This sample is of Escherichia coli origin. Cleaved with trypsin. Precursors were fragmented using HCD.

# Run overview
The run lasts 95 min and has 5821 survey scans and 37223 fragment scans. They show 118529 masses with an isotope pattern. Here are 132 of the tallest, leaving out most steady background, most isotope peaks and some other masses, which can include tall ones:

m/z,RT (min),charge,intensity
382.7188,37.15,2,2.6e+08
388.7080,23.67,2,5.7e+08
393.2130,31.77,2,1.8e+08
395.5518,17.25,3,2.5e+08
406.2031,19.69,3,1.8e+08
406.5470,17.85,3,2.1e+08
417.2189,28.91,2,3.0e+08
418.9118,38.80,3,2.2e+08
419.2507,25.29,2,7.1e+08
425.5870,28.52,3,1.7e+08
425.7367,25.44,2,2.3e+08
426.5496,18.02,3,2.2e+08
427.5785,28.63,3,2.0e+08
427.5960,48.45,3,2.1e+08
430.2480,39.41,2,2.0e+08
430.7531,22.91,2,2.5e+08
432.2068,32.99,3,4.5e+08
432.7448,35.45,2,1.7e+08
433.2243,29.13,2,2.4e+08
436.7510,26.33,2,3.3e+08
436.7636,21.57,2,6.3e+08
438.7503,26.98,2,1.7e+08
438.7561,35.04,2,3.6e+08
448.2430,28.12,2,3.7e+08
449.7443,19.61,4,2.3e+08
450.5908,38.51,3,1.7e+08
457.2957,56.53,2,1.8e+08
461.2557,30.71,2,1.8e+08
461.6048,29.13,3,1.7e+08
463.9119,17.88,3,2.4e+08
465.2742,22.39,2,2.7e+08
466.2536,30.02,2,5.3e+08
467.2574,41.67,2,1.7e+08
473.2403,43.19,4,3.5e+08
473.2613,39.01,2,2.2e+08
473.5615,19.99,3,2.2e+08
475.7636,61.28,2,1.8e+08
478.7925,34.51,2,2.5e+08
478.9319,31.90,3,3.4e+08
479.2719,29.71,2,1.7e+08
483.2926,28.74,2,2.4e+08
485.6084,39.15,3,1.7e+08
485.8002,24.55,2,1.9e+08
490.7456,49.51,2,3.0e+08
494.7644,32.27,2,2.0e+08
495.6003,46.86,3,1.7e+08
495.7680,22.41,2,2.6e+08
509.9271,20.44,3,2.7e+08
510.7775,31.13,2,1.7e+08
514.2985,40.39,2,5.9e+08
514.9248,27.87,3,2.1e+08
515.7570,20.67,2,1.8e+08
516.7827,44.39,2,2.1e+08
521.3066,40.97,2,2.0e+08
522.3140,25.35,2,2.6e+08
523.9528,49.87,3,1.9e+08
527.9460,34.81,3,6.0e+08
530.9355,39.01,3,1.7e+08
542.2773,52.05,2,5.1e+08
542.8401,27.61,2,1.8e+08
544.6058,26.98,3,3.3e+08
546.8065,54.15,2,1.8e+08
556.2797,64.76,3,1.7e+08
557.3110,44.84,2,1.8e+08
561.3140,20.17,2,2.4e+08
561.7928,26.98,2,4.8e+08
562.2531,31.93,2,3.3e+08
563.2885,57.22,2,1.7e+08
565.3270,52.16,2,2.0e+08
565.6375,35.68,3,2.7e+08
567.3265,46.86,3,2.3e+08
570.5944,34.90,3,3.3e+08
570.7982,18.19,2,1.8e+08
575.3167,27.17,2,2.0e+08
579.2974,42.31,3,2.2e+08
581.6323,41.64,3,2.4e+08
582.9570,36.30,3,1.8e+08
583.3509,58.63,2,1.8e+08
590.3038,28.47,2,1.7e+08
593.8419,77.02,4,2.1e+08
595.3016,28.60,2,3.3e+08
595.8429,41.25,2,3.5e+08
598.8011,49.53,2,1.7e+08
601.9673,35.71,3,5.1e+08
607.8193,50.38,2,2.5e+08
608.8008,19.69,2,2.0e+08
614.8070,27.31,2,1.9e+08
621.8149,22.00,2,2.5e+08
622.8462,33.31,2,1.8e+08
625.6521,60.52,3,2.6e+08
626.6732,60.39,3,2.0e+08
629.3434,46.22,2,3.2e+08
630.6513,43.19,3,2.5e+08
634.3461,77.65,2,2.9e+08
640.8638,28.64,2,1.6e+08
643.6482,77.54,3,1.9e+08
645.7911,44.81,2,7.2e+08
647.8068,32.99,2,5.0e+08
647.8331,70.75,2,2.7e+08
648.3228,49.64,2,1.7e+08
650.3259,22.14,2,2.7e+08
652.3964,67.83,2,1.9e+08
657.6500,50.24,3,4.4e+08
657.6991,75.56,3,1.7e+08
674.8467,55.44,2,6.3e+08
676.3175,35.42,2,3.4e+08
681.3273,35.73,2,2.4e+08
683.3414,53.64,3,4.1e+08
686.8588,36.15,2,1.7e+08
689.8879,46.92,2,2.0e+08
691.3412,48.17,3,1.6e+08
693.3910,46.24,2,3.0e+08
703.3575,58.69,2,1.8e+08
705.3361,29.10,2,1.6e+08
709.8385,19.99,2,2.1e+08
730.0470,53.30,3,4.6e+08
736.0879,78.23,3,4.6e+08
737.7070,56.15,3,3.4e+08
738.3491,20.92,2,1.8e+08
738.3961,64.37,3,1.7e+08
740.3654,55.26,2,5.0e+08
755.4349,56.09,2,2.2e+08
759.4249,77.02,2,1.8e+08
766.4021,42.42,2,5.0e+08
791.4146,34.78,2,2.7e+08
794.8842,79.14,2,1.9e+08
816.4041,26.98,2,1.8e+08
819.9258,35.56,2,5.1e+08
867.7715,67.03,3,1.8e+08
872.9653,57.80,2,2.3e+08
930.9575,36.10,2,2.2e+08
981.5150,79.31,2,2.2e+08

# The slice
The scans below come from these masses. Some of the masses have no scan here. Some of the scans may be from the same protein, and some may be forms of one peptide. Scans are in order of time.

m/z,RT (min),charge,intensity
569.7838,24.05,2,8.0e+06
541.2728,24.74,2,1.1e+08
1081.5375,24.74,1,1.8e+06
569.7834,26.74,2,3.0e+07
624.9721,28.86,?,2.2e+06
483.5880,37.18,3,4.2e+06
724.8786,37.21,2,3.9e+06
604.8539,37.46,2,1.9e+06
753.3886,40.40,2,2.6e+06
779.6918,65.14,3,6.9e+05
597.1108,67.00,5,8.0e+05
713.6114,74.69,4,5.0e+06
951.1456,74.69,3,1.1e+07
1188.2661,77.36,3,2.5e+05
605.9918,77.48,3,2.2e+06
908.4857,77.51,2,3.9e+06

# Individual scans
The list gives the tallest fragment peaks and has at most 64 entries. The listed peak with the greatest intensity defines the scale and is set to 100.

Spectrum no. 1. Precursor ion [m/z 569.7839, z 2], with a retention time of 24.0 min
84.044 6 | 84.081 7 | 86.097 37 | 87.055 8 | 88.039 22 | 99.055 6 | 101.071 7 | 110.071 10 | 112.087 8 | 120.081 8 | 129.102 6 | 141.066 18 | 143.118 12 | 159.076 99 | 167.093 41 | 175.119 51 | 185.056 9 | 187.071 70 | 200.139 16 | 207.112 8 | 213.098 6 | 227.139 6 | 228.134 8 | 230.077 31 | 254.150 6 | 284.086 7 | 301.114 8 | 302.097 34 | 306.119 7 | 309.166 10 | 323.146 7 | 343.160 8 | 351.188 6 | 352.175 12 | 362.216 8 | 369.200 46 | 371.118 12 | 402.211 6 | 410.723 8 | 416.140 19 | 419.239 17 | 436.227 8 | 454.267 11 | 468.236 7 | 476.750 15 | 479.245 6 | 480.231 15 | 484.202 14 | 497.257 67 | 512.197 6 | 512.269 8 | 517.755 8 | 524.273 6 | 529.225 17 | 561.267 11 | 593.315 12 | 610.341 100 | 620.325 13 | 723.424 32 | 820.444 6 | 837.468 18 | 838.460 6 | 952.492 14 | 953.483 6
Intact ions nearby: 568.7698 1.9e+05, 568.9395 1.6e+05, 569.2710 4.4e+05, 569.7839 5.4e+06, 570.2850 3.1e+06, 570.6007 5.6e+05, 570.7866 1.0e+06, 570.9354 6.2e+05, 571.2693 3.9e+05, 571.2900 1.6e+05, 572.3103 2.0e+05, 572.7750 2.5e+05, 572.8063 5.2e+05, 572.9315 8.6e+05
Assigned peaks:
ion	m/z
immonium Q-NH3	84.044
immonium L/I	86.097
immonium N	87.055
a1	88.039
immonium Q	101.071
immonium H	110.071
immonium R-NH3	112.087
a2	159.076
y1	175.119
b2	187.071
int NL-CO	200.139
int NL	228.134
int DN	230.077
b3-H2O	284.086
int ADN	301.114
b3	302.097
int QH[Carbamidomethyl]	323.146
int DNL	343.160
y2-H2O	351.188
y2-NH3	352.175
y5(2+)	362.216
y2	369.200
y6-NH3(2+)	410.723
b4	416.140
y6(2+)	419.239
int LQH[Carbamidomethyl]	436.227
y7-NH3(2+)	468.236
y7(2+)	476.750
y3-H2O	479.245
y3-NH3	480.231
y3	497.257
b5-NH3	512.197
y8(2+)	512.269
b5	529.225
prec-NH3(2+)	561.267
y4-NH3	593.315
y4	610.341
y5	723.424
y6-NH3	820.444
y6	837.468
y7	952.492
Candidates:
  DADNLLQH[Carbamidomethyl]R: 0.90
Protein: Fructose-bisphosphate aldolase class 1 (fbaB, P0A991)

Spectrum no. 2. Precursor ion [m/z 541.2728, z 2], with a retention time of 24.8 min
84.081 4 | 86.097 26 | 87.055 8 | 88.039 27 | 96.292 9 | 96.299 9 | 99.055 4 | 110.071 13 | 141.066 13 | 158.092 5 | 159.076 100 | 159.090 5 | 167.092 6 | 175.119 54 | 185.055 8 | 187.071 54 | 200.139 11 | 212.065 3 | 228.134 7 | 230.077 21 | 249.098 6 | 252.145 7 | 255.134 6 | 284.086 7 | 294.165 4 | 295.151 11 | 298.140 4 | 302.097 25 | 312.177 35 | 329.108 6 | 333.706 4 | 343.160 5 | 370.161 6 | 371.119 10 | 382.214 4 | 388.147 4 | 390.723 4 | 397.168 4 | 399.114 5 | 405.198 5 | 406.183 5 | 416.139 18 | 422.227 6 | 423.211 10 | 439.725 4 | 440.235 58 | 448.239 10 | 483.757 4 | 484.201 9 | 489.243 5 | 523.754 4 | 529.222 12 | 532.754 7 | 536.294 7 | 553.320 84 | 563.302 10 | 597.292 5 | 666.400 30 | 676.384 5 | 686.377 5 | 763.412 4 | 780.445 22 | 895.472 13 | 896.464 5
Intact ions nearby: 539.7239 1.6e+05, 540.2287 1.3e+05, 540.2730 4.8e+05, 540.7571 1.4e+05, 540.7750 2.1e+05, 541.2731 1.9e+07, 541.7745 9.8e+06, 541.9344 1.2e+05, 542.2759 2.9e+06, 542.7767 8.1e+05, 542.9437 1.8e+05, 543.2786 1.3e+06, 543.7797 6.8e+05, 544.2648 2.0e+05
Compared with scan 1, the neutral mass is about 57.02 Da lighter. Recurring here: scan 1's b2, b3, b4, b5 and y1. Shifted by that mass, divided by the ion's charge: that scan's y2 to 312.177, y3 to 440.235, y4 to 553.320, y5 to 666.400, y5(2+) to 333.706.
Assigned peaks:
ion	m/z
immonium L/I	86.097
immonium N	87.055
a1	88.039
immonium H	110.071
y1-NH3	158.092
a2	159.076
y1	175.119
b2	187.071
int NL-CO	200.139
int NL	228.134
int DN	230.077
b3-H2O	284.086
y2-H2O	294.165
y2-NH3	295.151
b3	302.097
y2	312.177
y5(2+)	333.706
int DNL	343.160
y6-NH3(2+)	382.214
a4	388.147
y6(2+)	390.723
b4-NH3	399.114
b4	416.139
y3-H2O	422.227
y3-NH3	423.211
y7-NH3(2+)	439.725
y3	440.235
y7(2+)	448.239
y8(2+)	483.757
b5	529.222
prec-NH3(2+)	532.754
y4-NH3	536.294
y4	553.320
y5	666.400
y6-NH3	763.412
y6	780.445
y7	895.472
Candidates:
  DADNLLQHR: 0.99
Protein: Fructose-bisphosphate aldolase class 1 (fbaB, P0A991)

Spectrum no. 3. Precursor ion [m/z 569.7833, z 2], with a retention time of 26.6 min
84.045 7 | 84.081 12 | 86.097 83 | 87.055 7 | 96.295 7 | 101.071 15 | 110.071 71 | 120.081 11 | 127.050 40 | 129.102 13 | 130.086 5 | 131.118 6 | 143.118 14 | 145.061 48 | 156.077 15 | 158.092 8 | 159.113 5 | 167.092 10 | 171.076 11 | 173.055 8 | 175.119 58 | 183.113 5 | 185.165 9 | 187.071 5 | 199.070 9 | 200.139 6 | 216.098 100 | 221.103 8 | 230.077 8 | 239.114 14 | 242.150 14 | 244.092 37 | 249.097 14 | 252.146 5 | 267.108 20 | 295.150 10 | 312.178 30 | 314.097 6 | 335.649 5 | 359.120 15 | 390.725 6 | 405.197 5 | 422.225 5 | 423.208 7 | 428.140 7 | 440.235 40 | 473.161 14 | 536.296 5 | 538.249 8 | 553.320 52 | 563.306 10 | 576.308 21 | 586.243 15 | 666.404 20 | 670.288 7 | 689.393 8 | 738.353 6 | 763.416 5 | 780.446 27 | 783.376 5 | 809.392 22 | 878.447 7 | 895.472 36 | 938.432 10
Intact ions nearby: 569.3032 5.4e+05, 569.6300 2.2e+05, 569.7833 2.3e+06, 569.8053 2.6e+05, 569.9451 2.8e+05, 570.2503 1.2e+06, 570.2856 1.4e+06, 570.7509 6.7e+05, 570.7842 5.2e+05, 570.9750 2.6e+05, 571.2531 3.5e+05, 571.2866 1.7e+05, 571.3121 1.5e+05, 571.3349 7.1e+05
Against scan 2, this peptide measures about 57.02 Da heavier. Shared peaks include that scan's y1, y2, y3, y4, y5, y6, y6(2+) and y7. Shifted by that mass: scan 2's b2 to 244.092, b3 to 359.120, b4 to 473.161, b5 to 586.243.
Assigned peaks:
ion	m/z
immonium Q-NH3	84.045
immonium L/I	86.097
immonium N	87.055
immonium Q	101.071
immonium H	110.071
a1	145.061
y1-NH3	158.092
b1	173.055
y1	175.119
int AD	187.071
a2	216.098
int DN	230.077
int LQ	242.150
b2	244.092
y2-NH3	295.150
y2	312.178
b3	359.120
y6(2+)	390.725
y3-H2O	422.225
y3-NH3	423.208
y3	440.235
b4	473.161
y4-NH3	536.296
y4	553.320
b5	586.243
y5	666.404
y6-NH3	763.416
y6	780.446
y7-NH3	878.447
y7	895.472
Candidates:
  [Carbamidomethyl]-DADNLLQHR: 0.90
Protein: Fructose-bisphosphate aldolase class 1 (fbaB, P0A991)

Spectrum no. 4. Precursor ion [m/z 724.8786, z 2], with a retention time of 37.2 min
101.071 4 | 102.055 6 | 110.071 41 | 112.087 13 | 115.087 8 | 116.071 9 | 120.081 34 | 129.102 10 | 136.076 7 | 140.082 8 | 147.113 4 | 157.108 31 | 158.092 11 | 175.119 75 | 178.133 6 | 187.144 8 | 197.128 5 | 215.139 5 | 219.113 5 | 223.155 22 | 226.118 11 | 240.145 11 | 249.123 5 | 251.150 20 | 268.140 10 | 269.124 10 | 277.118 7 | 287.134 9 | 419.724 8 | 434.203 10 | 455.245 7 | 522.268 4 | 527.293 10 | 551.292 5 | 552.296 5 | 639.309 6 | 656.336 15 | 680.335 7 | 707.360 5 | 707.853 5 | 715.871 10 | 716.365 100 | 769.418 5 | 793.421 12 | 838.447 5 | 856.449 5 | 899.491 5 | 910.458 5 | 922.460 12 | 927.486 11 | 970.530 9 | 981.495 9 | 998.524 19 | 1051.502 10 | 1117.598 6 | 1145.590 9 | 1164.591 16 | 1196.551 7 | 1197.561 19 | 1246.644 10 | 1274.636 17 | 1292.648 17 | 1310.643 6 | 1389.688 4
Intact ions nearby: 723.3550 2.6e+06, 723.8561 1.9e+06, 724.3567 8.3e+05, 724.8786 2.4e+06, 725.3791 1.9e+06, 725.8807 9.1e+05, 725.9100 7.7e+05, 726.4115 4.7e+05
Assigned peaks:
ion	m/z
immonium Q	101.071
immonium E	102.055
immonium R-NH3	112.087
immonium F	120.081
y1-H2O	157.108
y1-NH3	158.092
y1	175.119
int AF	219.113
int FE-CO	249.123
b2-NH3	268.140
int FE	277.118
y2-NH3	287.134
b7-H2O(2+)	419.724
y3-NH3	434.203
b8-H2O(2+)	455.245
y4	522.268
b4	527.293
b5-NH3	639.309
b5	656.336
y6	680.335
prec-H2O(2+)	715.871
prec-NH3(2+)	716.365
b6	769.418
y7	793.421
b7-H2O	838.447
b7	856.449
a8	899.491
b8-NH3	910.458
y8	922.460
b8	927.486
a9	970.530
b9-NH3	981.495
b9	998.524
y9	1051.502
a10	1117.598
b10	1145.590
y10	1164.591
a11	1246.644
b11	1274.636
y11	1292.648
Candidates:
  RQIEEISAAFER: 0.99
Protein: Fructose-bisphosphate aldolase class 1 (fbaB, P0A991)

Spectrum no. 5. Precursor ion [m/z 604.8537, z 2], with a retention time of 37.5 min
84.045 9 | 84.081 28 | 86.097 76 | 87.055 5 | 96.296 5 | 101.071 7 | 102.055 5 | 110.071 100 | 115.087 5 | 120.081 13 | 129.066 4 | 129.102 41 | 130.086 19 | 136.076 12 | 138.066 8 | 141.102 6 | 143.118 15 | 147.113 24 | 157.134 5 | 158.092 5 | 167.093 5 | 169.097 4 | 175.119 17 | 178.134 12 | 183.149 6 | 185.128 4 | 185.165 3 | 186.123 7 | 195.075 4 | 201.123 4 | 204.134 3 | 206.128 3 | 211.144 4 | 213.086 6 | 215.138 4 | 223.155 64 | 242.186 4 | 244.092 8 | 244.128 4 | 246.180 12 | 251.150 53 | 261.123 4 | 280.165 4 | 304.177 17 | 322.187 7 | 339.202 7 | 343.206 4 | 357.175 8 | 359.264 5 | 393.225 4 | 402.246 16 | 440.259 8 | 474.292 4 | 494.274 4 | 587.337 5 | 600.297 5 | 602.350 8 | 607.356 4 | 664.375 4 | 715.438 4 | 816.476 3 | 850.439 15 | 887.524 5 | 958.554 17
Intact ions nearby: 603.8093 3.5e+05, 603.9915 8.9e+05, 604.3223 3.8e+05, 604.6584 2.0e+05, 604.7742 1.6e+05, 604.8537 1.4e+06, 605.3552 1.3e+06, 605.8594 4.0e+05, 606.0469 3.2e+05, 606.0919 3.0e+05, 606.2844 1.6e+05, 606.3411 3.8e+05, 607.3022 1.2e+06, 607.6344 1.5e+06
Assigned peaks:
ion	m/z
immonium K-NH3	84.081
immonium L/I	86.097
int GA-CO	101.071
immonium H	110.071
int GA	129.066
y1-H2O	129.102
y1-NH3	130.086
y1	147.113
int LA-CO	157.134
int LA	185.128
int TI	215.138
a2	223.155
int GAD	244.092
int AAT	244.128
y2	246.180
b2	251.150
b3	322.187
int IGAD	357.175
y3	359.264
b4	393.225
y4	474.292
b5	494.274
y6	602.350
b6	607.356
b7	664.375
y7	715.438
y8	816.476
b9	850.439
y9	887.524
y10	958.554
Candidates:
  HLAATIGADIVK: 0.99
Protein: Fructose-bisphosphate aldolase class 1 (fbaB, P0A991)

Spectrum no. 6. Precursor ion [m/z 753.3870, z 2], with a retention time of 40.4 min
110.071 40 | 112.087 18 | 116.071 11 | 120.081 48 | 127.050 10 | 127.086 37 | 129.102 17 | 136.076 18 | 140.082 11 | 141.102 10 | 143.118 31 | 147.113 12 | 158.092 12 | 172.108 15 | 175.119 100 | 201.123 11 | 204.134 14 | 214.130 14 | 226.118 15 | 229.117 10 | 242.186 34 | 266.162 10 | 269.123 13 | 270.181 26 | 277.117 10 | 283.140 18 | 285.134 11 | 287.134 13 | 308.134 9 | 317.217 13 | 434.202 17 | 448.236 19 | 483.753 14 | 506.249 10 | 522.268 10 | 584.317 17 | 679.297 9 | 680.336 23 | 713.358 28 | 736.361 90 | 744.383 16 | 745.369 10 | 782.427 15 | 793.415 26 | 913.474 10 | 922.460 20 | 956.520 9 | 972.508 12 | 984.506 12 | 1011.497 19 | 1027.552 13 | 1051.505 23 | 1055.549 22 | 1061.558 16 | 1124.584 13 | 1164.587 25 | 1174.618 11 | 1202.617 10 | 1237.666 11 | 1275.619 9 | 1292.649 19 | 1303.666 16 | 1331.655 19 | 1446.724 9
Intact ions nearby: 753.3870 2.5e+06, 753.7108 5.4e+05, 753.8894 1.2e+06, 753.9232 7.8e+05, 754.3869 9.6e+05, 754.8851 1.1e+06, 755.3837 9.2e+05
Relative to scan 4, the neutral mass is about 57.02 Da heavier. Shared peaks include that scan's y1, y4, y6, y7, y8, y9, y10 and y11. Shifted by that mass: scan 4's b4 to 584.317, b5 to 713.358, b7 to 913.474, b8 to 984.506, b9 to 1055.549.
Assigned peaks:
ion	m/z
immonium R-NH3	112.087
immonium F	120.081
y1-NH3	158.092
y1	175.119
int IS	201.123
b1	214.130
int FE	277.117
y2-NH3	287.134
y3-NH3	434.202
b7-H2O(2+)	448.236
b8-H2O(2+)	483.753
y4	522.268
b4	584.317
y6	680.336
b5	713.358
prec-H2O(2+)	744.383
y7	793.415
b7	913.474
y8	922.460
a8	956.520
b8	984.506
a9	1027.552
y9	1051.505
b9	1055.549
y10	1164.587
a10	1174.618
b10	1202.617
y11-NH3	1275.619
y11	1292.649
a11	1303.666
b11	1331.655
Candidates:
  [Carbamidomethyl]-RQIEEISAAFER: 0.85
  something else: 0.15
Protein: Fructose-bisphosphate aldolase class 1 (fbaB, P0A991)

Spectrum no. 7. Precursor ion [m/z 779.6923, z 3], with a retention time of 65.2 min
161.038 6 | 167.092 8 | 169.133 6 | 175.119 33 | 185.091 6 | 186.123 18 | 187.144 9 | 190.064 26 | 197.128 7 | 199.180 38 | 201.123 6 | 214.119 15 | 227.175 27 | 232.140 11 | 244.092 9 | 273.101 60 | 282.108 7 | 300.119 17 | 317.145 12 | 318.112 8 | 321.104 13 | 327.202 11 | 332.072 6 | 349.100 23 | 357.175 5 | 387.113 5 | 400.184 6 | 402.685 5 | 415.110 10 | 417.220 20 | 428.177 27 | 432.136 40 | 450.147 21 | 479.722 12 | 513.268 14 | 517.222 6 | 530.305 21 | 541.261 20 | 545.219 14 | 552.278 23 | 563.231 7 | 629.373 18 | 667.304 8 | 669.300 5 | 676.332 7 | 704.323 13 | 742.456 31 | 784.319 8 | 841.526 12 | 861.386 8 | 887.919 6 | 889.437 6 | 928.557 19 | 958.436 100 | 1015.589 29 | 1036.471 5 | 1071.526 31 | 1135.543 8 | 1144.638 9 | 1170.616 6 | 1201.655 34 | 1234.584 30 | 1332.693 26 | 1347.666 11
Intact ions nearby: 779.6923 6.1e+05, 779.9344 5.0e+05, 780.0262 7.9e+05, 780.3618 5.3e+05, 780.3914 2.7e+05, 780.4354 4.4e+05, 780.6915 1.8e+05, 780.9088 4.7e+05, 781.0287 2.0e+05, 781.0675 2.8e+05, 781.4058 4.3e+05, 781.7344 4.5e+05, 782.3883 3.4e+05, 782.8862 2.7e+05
Assigned peaks:
ion	m/z
y1	175.119
a1	190.064
int PSD-H2O	282.108
int PSD	300.119
a2	321.104
b2	349.100
int DQL	357.175
y6(2+)	402.685
int PSDQ	428.177
b3-H2O	432.136
b3	450.147
y8(2+)	479.722
int PSDQL	541.261
b4-H2O	545.219
y4	552.278
b4	563.231
y5	667.304
int PGHDYV	669.300
int PSDQLY	704.323
y7	861.386
y15(2+)	887.919
y8	958.436
y9	1071.526
y10	1234.584
y11	1347.666
Candidates:
  [Carbamidomethyl]-C[Carbamidomethyl]MTIPSDQLYLPGHDYVDR: 0.75
  C[Carbamidomethyl]M[Carbamidomethyl]TIPSDQLYLPGHDYVDR: 0.10
Same sequence; the site is what is uncertain.
Protein: Fructose-bisphosphate aldolase class 1 (fbaB, P0A991)

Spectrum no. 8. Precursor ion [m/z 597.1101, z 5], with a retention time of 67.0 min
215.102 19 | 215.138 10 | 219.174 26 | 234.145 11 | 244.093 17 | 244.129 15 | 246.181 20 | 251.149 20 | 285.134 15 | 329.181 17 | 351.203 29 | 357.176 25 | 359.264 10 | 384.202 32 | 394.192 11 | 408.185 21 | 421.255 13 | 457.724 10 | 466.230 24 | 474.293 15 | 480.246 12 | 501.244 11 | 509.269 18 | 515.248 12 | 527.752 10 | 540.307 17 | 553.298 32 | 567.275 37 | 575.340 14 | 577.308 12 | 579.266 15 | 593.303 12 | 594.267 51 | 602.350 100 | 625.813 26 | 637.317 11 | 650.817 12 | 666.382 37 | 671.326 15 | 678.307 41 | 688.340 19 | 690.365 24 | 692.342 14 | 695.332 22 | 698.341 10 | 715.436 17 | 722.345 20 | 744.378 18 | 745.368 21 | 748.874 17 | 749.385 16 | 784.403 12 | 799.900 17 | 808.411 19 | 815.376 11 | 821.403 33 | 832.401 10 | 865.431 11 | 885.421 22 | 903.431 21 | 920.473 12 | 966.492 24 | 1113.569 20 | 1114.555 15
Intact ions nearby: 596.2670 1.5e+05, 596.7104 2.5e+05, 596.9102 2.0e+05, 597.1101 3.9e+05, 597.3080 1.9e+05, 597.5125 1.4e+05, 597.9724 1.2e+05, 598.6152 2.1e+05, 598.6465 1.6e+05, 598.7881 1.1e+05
Assigned peaks:
ion	m/z
int GAD	244.093
b2	244.129
y2	246.181
int IGAD	357.176
y3	359.264
b7(2+)	408.185
b8(2+)	457.724
y4	474.293
b9(2+)	501.244
b5	515.248
b10-H2O(2+)	527.752
prec-NH3(5+)	593.303
b11(2+)	594.267
y6	602.350
b12(2+)	650.817
b6	678.307
b13-H2O(2+)	692.342
b20(3+)	698.341
y7	715.436
b7	815.376
Candidates:
  KDGVDYHVSADLTGQANHLAATIGADIVK with an M+2 precursor: 0.95
Protein: Fructose-bisphosphate aldolase class 1 (fbaB, P0A991)

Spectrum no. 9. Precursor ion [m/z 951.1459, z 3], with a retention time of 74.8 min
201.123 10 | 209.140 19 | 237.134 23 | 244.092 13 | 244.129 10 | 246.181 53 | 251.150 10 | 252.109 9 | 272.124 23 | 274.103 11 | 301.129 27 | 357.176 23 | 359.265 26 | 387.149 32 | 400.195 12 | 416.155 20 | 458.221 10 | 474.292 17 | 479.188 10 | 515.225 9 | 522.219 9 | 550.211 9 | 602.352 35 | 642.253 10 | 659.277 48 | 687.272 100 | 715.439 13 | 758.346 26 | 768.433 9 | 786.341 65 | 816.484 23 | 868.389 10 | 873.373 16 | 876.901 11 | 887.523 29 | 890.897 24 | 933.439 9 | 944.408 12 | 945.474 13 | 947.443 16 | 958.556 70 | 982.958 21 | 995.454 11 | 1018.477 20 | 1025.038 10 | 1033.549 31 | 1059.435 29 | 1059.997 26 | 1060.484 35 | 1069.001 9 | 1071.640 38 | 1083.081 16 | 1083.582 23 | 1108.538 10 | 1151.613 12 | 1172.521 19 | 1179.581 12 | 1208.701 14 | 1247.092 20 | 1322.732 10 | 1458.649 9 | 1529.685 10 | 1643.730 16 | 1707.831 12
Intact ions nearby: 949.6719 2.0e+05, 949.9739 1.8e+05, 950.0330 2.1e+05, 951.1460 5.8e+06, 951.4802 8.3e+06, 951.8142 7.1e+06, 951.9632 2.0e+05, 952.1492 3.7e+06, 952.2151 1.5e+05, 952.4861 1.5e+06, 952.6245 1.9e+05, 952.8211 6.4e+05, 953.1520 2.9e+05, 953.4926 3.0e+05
Relative to scan 5, this peptide measures about 1642.72 Da heavier. The peaks in common include that scan's y2, y3, y4, y6, y7, y8, y9 and y10.
Assigned peaks:
ion	m/z
int HV-CO	209.140
int HV	237.134
int GAD	244.092
a3	244.129
y2	246.181
int HL	251.150
int NH	252.109
b3	272.124
int SAD	274.103
int YH	301.129
int IGAD	357.176
y3	359.265
b4	387.149
int YHV	400.195
int DYH	416.155
y4	474.292
int VDYH	515.225
a5	522.219
b5	550.211
y6	602.352
a6	659.277
b6	687.272
y7	715.439
a7	758.346
b7	786.341
y8	816.484
b8	873.373
y9	887.523
b17(2+)	890.897
b9	944.408
prec-NH3(3+)	945.474
b18(2+)	947.443
y10	958.556
b19(2+)	982.958
b20(2+)	1018.477
y21-NH3(2+)	1025.038
y21(2+)	1033.549
b10	1059.435
b21-H2O(2+)	1059.997
b21-NH3(2+)	1060.484
b21(2+)	1069.001
y11	1071.640
y22(2+)	1083.081
y22(2+) 13C	1083.582
y23(2+)	1151.613
b11	1172.521
y12	1208.701
b25(2+)	1247.092
y13	1322.732
b14	1458.649
b15	1529.685
b16	1643.730
Candidates:
  DGVDYHVSADLTGQANHLAATIGADIVK: 0.99
Protein: Fructose-bisphosphate aldolase class 1 (fbaB, P0A991)

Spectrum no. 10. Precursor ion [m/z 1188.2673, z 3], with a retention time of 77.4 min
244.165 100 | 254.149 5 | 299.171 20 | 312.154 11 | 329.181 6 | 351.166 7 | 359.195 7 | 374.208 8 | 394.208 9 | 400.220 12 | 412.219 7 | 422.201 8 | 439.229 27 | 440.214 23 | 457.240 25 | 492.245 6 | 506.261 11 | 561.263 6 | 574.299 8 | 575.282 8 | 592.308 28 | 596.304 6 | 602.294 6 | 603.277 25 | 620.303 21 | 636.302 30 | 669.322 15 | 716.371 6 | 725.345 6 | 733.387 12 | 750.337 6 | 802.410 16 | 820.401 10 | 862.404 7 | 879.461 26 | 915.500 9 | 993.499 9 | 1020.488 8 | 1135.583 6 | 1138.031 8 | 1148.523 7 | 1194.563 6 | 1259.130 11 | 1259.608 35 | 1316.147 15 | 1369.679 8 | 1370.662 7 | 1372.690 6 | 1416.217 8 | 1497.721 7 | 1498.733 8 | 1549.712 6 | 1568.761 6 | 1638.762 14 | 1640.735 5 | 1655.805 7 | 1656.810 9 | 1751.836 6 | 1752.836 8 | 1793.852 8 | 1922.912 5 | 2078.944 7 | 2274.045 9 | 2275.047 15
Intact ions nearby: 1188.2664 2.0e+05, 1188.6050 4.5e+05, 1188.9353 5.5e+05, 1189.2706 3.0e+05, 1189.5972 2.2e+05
Assigned peaks:
ion	m/z
y2	244.165
b3	299.171
int PVD	312.154
y3	359.195
int PLY	374.208
b4	400.220
b5-H2O	439.229
int PVDQ	440.214
b5	457.240
y4	506.261
a6	592.308
int PVDQGV	596.304
b6-H2O	602.294
b6	620.303
int PLYFD	636.302
y5	669.322
b7	733.387
b8-H2O	802.410
y7	879.461
b9-H2O	915.500
y8	993.499
y10	1135.583
y12	1369.679
y15	1568.761
y16	1655.805
y16 13C	1656.810
Candidates:
  [Carbamidomethyl]-LAGTGYLSILPVDQGVEHSAGASFAANPLYFDPK: 0.70
  something else: 0.30
Protein: Fructose-bisphosphate aldolase class 1 (fbaB, P0A991), if the peptide is right

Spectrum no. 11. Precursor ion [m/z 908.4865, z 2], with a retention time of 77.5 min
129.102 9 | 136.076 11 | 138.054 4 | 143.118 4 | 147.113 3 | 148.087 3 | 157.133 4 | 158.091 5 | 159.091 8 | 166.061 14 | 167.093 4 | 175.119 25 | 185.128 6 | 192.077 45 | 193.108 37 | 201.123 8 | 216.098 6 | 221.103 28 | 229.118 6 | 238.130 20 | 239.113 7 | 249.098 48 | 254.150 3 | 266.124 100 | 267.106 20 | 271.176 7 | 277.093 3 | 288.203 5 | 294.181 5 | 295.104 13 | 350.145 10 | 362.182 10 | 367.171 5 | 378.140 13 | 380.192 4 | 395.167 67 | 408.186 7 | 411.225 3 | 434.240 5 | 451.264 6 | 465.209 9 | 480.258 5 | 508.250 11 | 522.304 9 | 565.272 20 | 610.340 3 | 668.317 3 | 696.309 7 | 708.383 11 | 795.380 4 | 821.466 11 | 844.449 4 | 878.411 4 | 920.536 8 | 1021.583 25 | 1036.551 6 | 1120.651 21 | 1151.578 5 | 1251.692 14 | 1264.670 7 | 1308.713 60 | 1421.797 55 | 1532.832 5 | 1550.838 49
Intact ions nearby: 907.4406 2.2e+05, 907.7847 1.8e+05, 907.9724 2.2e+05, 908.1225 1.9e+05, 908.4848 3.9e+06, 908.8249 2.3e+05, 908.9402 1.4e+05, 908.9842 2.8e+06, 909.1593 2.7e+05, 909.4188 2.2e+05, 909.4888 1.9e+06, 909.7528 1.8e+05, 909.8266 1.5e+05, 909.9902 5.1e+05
Assigned peaks:
ion	m/z
immonium Y	136.076
y1-NH3	158.091
immonium W	159.091
y1	175.119
int VT	201.123
a2	238.130
int HE-CO	239.113
int HE-H2O	249.098
b2	266.124
int HE	267.106
y2-NH3	271.176
y2	288.203
int HEL-H2O	362.182
a3	367.171
int HEL	380.192
b3	395.167
y3-NH3	434.240
y3	451.264
a4	480.258
b4	508.250
y4	522.304
b5	565.272
a6	668.317
b6	696.309
y5	708.383
b7	795.380
y6	821.466
y14(2+)	844.449
b8-H2O	878.411
y7	920.536
y8	1021.583
y9	1120.651
y10	1251.692
y11	1308.713
y12	1421.797
y13-H2O	1532.832
y13	1550.838
Candidates:
  [Carbamidomethyl]-AHELGMVTVLWAYLR: 0.85
  something else: 0.15
Protein: Fructose-bisphosphate aldolase class 1 (fbaB, P0A991)

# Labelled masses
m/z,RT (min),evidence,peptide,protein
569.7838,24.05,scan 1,DADNLLQH[Carbamidomethyl]R,fbaB
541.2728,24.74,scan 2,DADNLLQHR,fbaB
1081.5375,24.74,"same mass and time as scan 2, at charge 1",DADNLLQHR,fbaB
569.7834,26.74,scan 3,[Carbamidomethyl]-DADNLLQHR,fbaB
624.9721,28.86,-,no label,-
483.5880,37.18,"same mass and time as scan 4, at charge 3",RQIEEISAAFER,fbaB
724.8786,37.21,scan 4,RQIEEISAAFER,fbaB
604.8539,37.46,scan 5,HLAATIGADIVK,fbaB
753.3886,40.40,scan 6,[Carbamidomethyl]-RQIEEISAAFER,fbaB
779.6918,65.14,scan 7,[Carbamidomethyl]-C[Carbamidomethyl]MTIPSDQLYLPGHDYVDR (site uncertain),fbaB
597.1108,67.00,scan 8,KDGVDYHVSADLTGQANHLAATIGADIVK with an M+2 precursor,fbaB
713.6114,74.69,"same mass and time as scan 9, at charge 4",DGVDYHVSADLTGQANHLAATIGADIVK,fbaB
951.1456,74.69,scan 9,DGVDYHVSADLTGQANHLAATIGADIVK,fbaB
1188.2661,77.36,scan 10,[Carbamidomethyl]-LAGTGYLSILPVDQGVEHSAGASFAANPLYFDPK (uncertain),"fbaB, if the peptide is right"
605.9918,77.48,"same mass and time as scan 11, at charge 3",[Carbamidomethyl]-AHELGMVTVLWAYLR,fbaB
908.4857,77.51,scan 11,[Carbamidomethyl]-AHELGMVTVLWAYLR,fbaB

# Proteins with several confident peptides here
- Scans 1, 2, 3, 4, 5, 6, 7, 8, 9 and 11: 7 peptides of Fructose-bisphosphate aldolase class 1 (fbaB, P0A991). These scans cover residues 11-38, 177-203 and 209-237 of its 350 residues. Scan 10 may belong here too.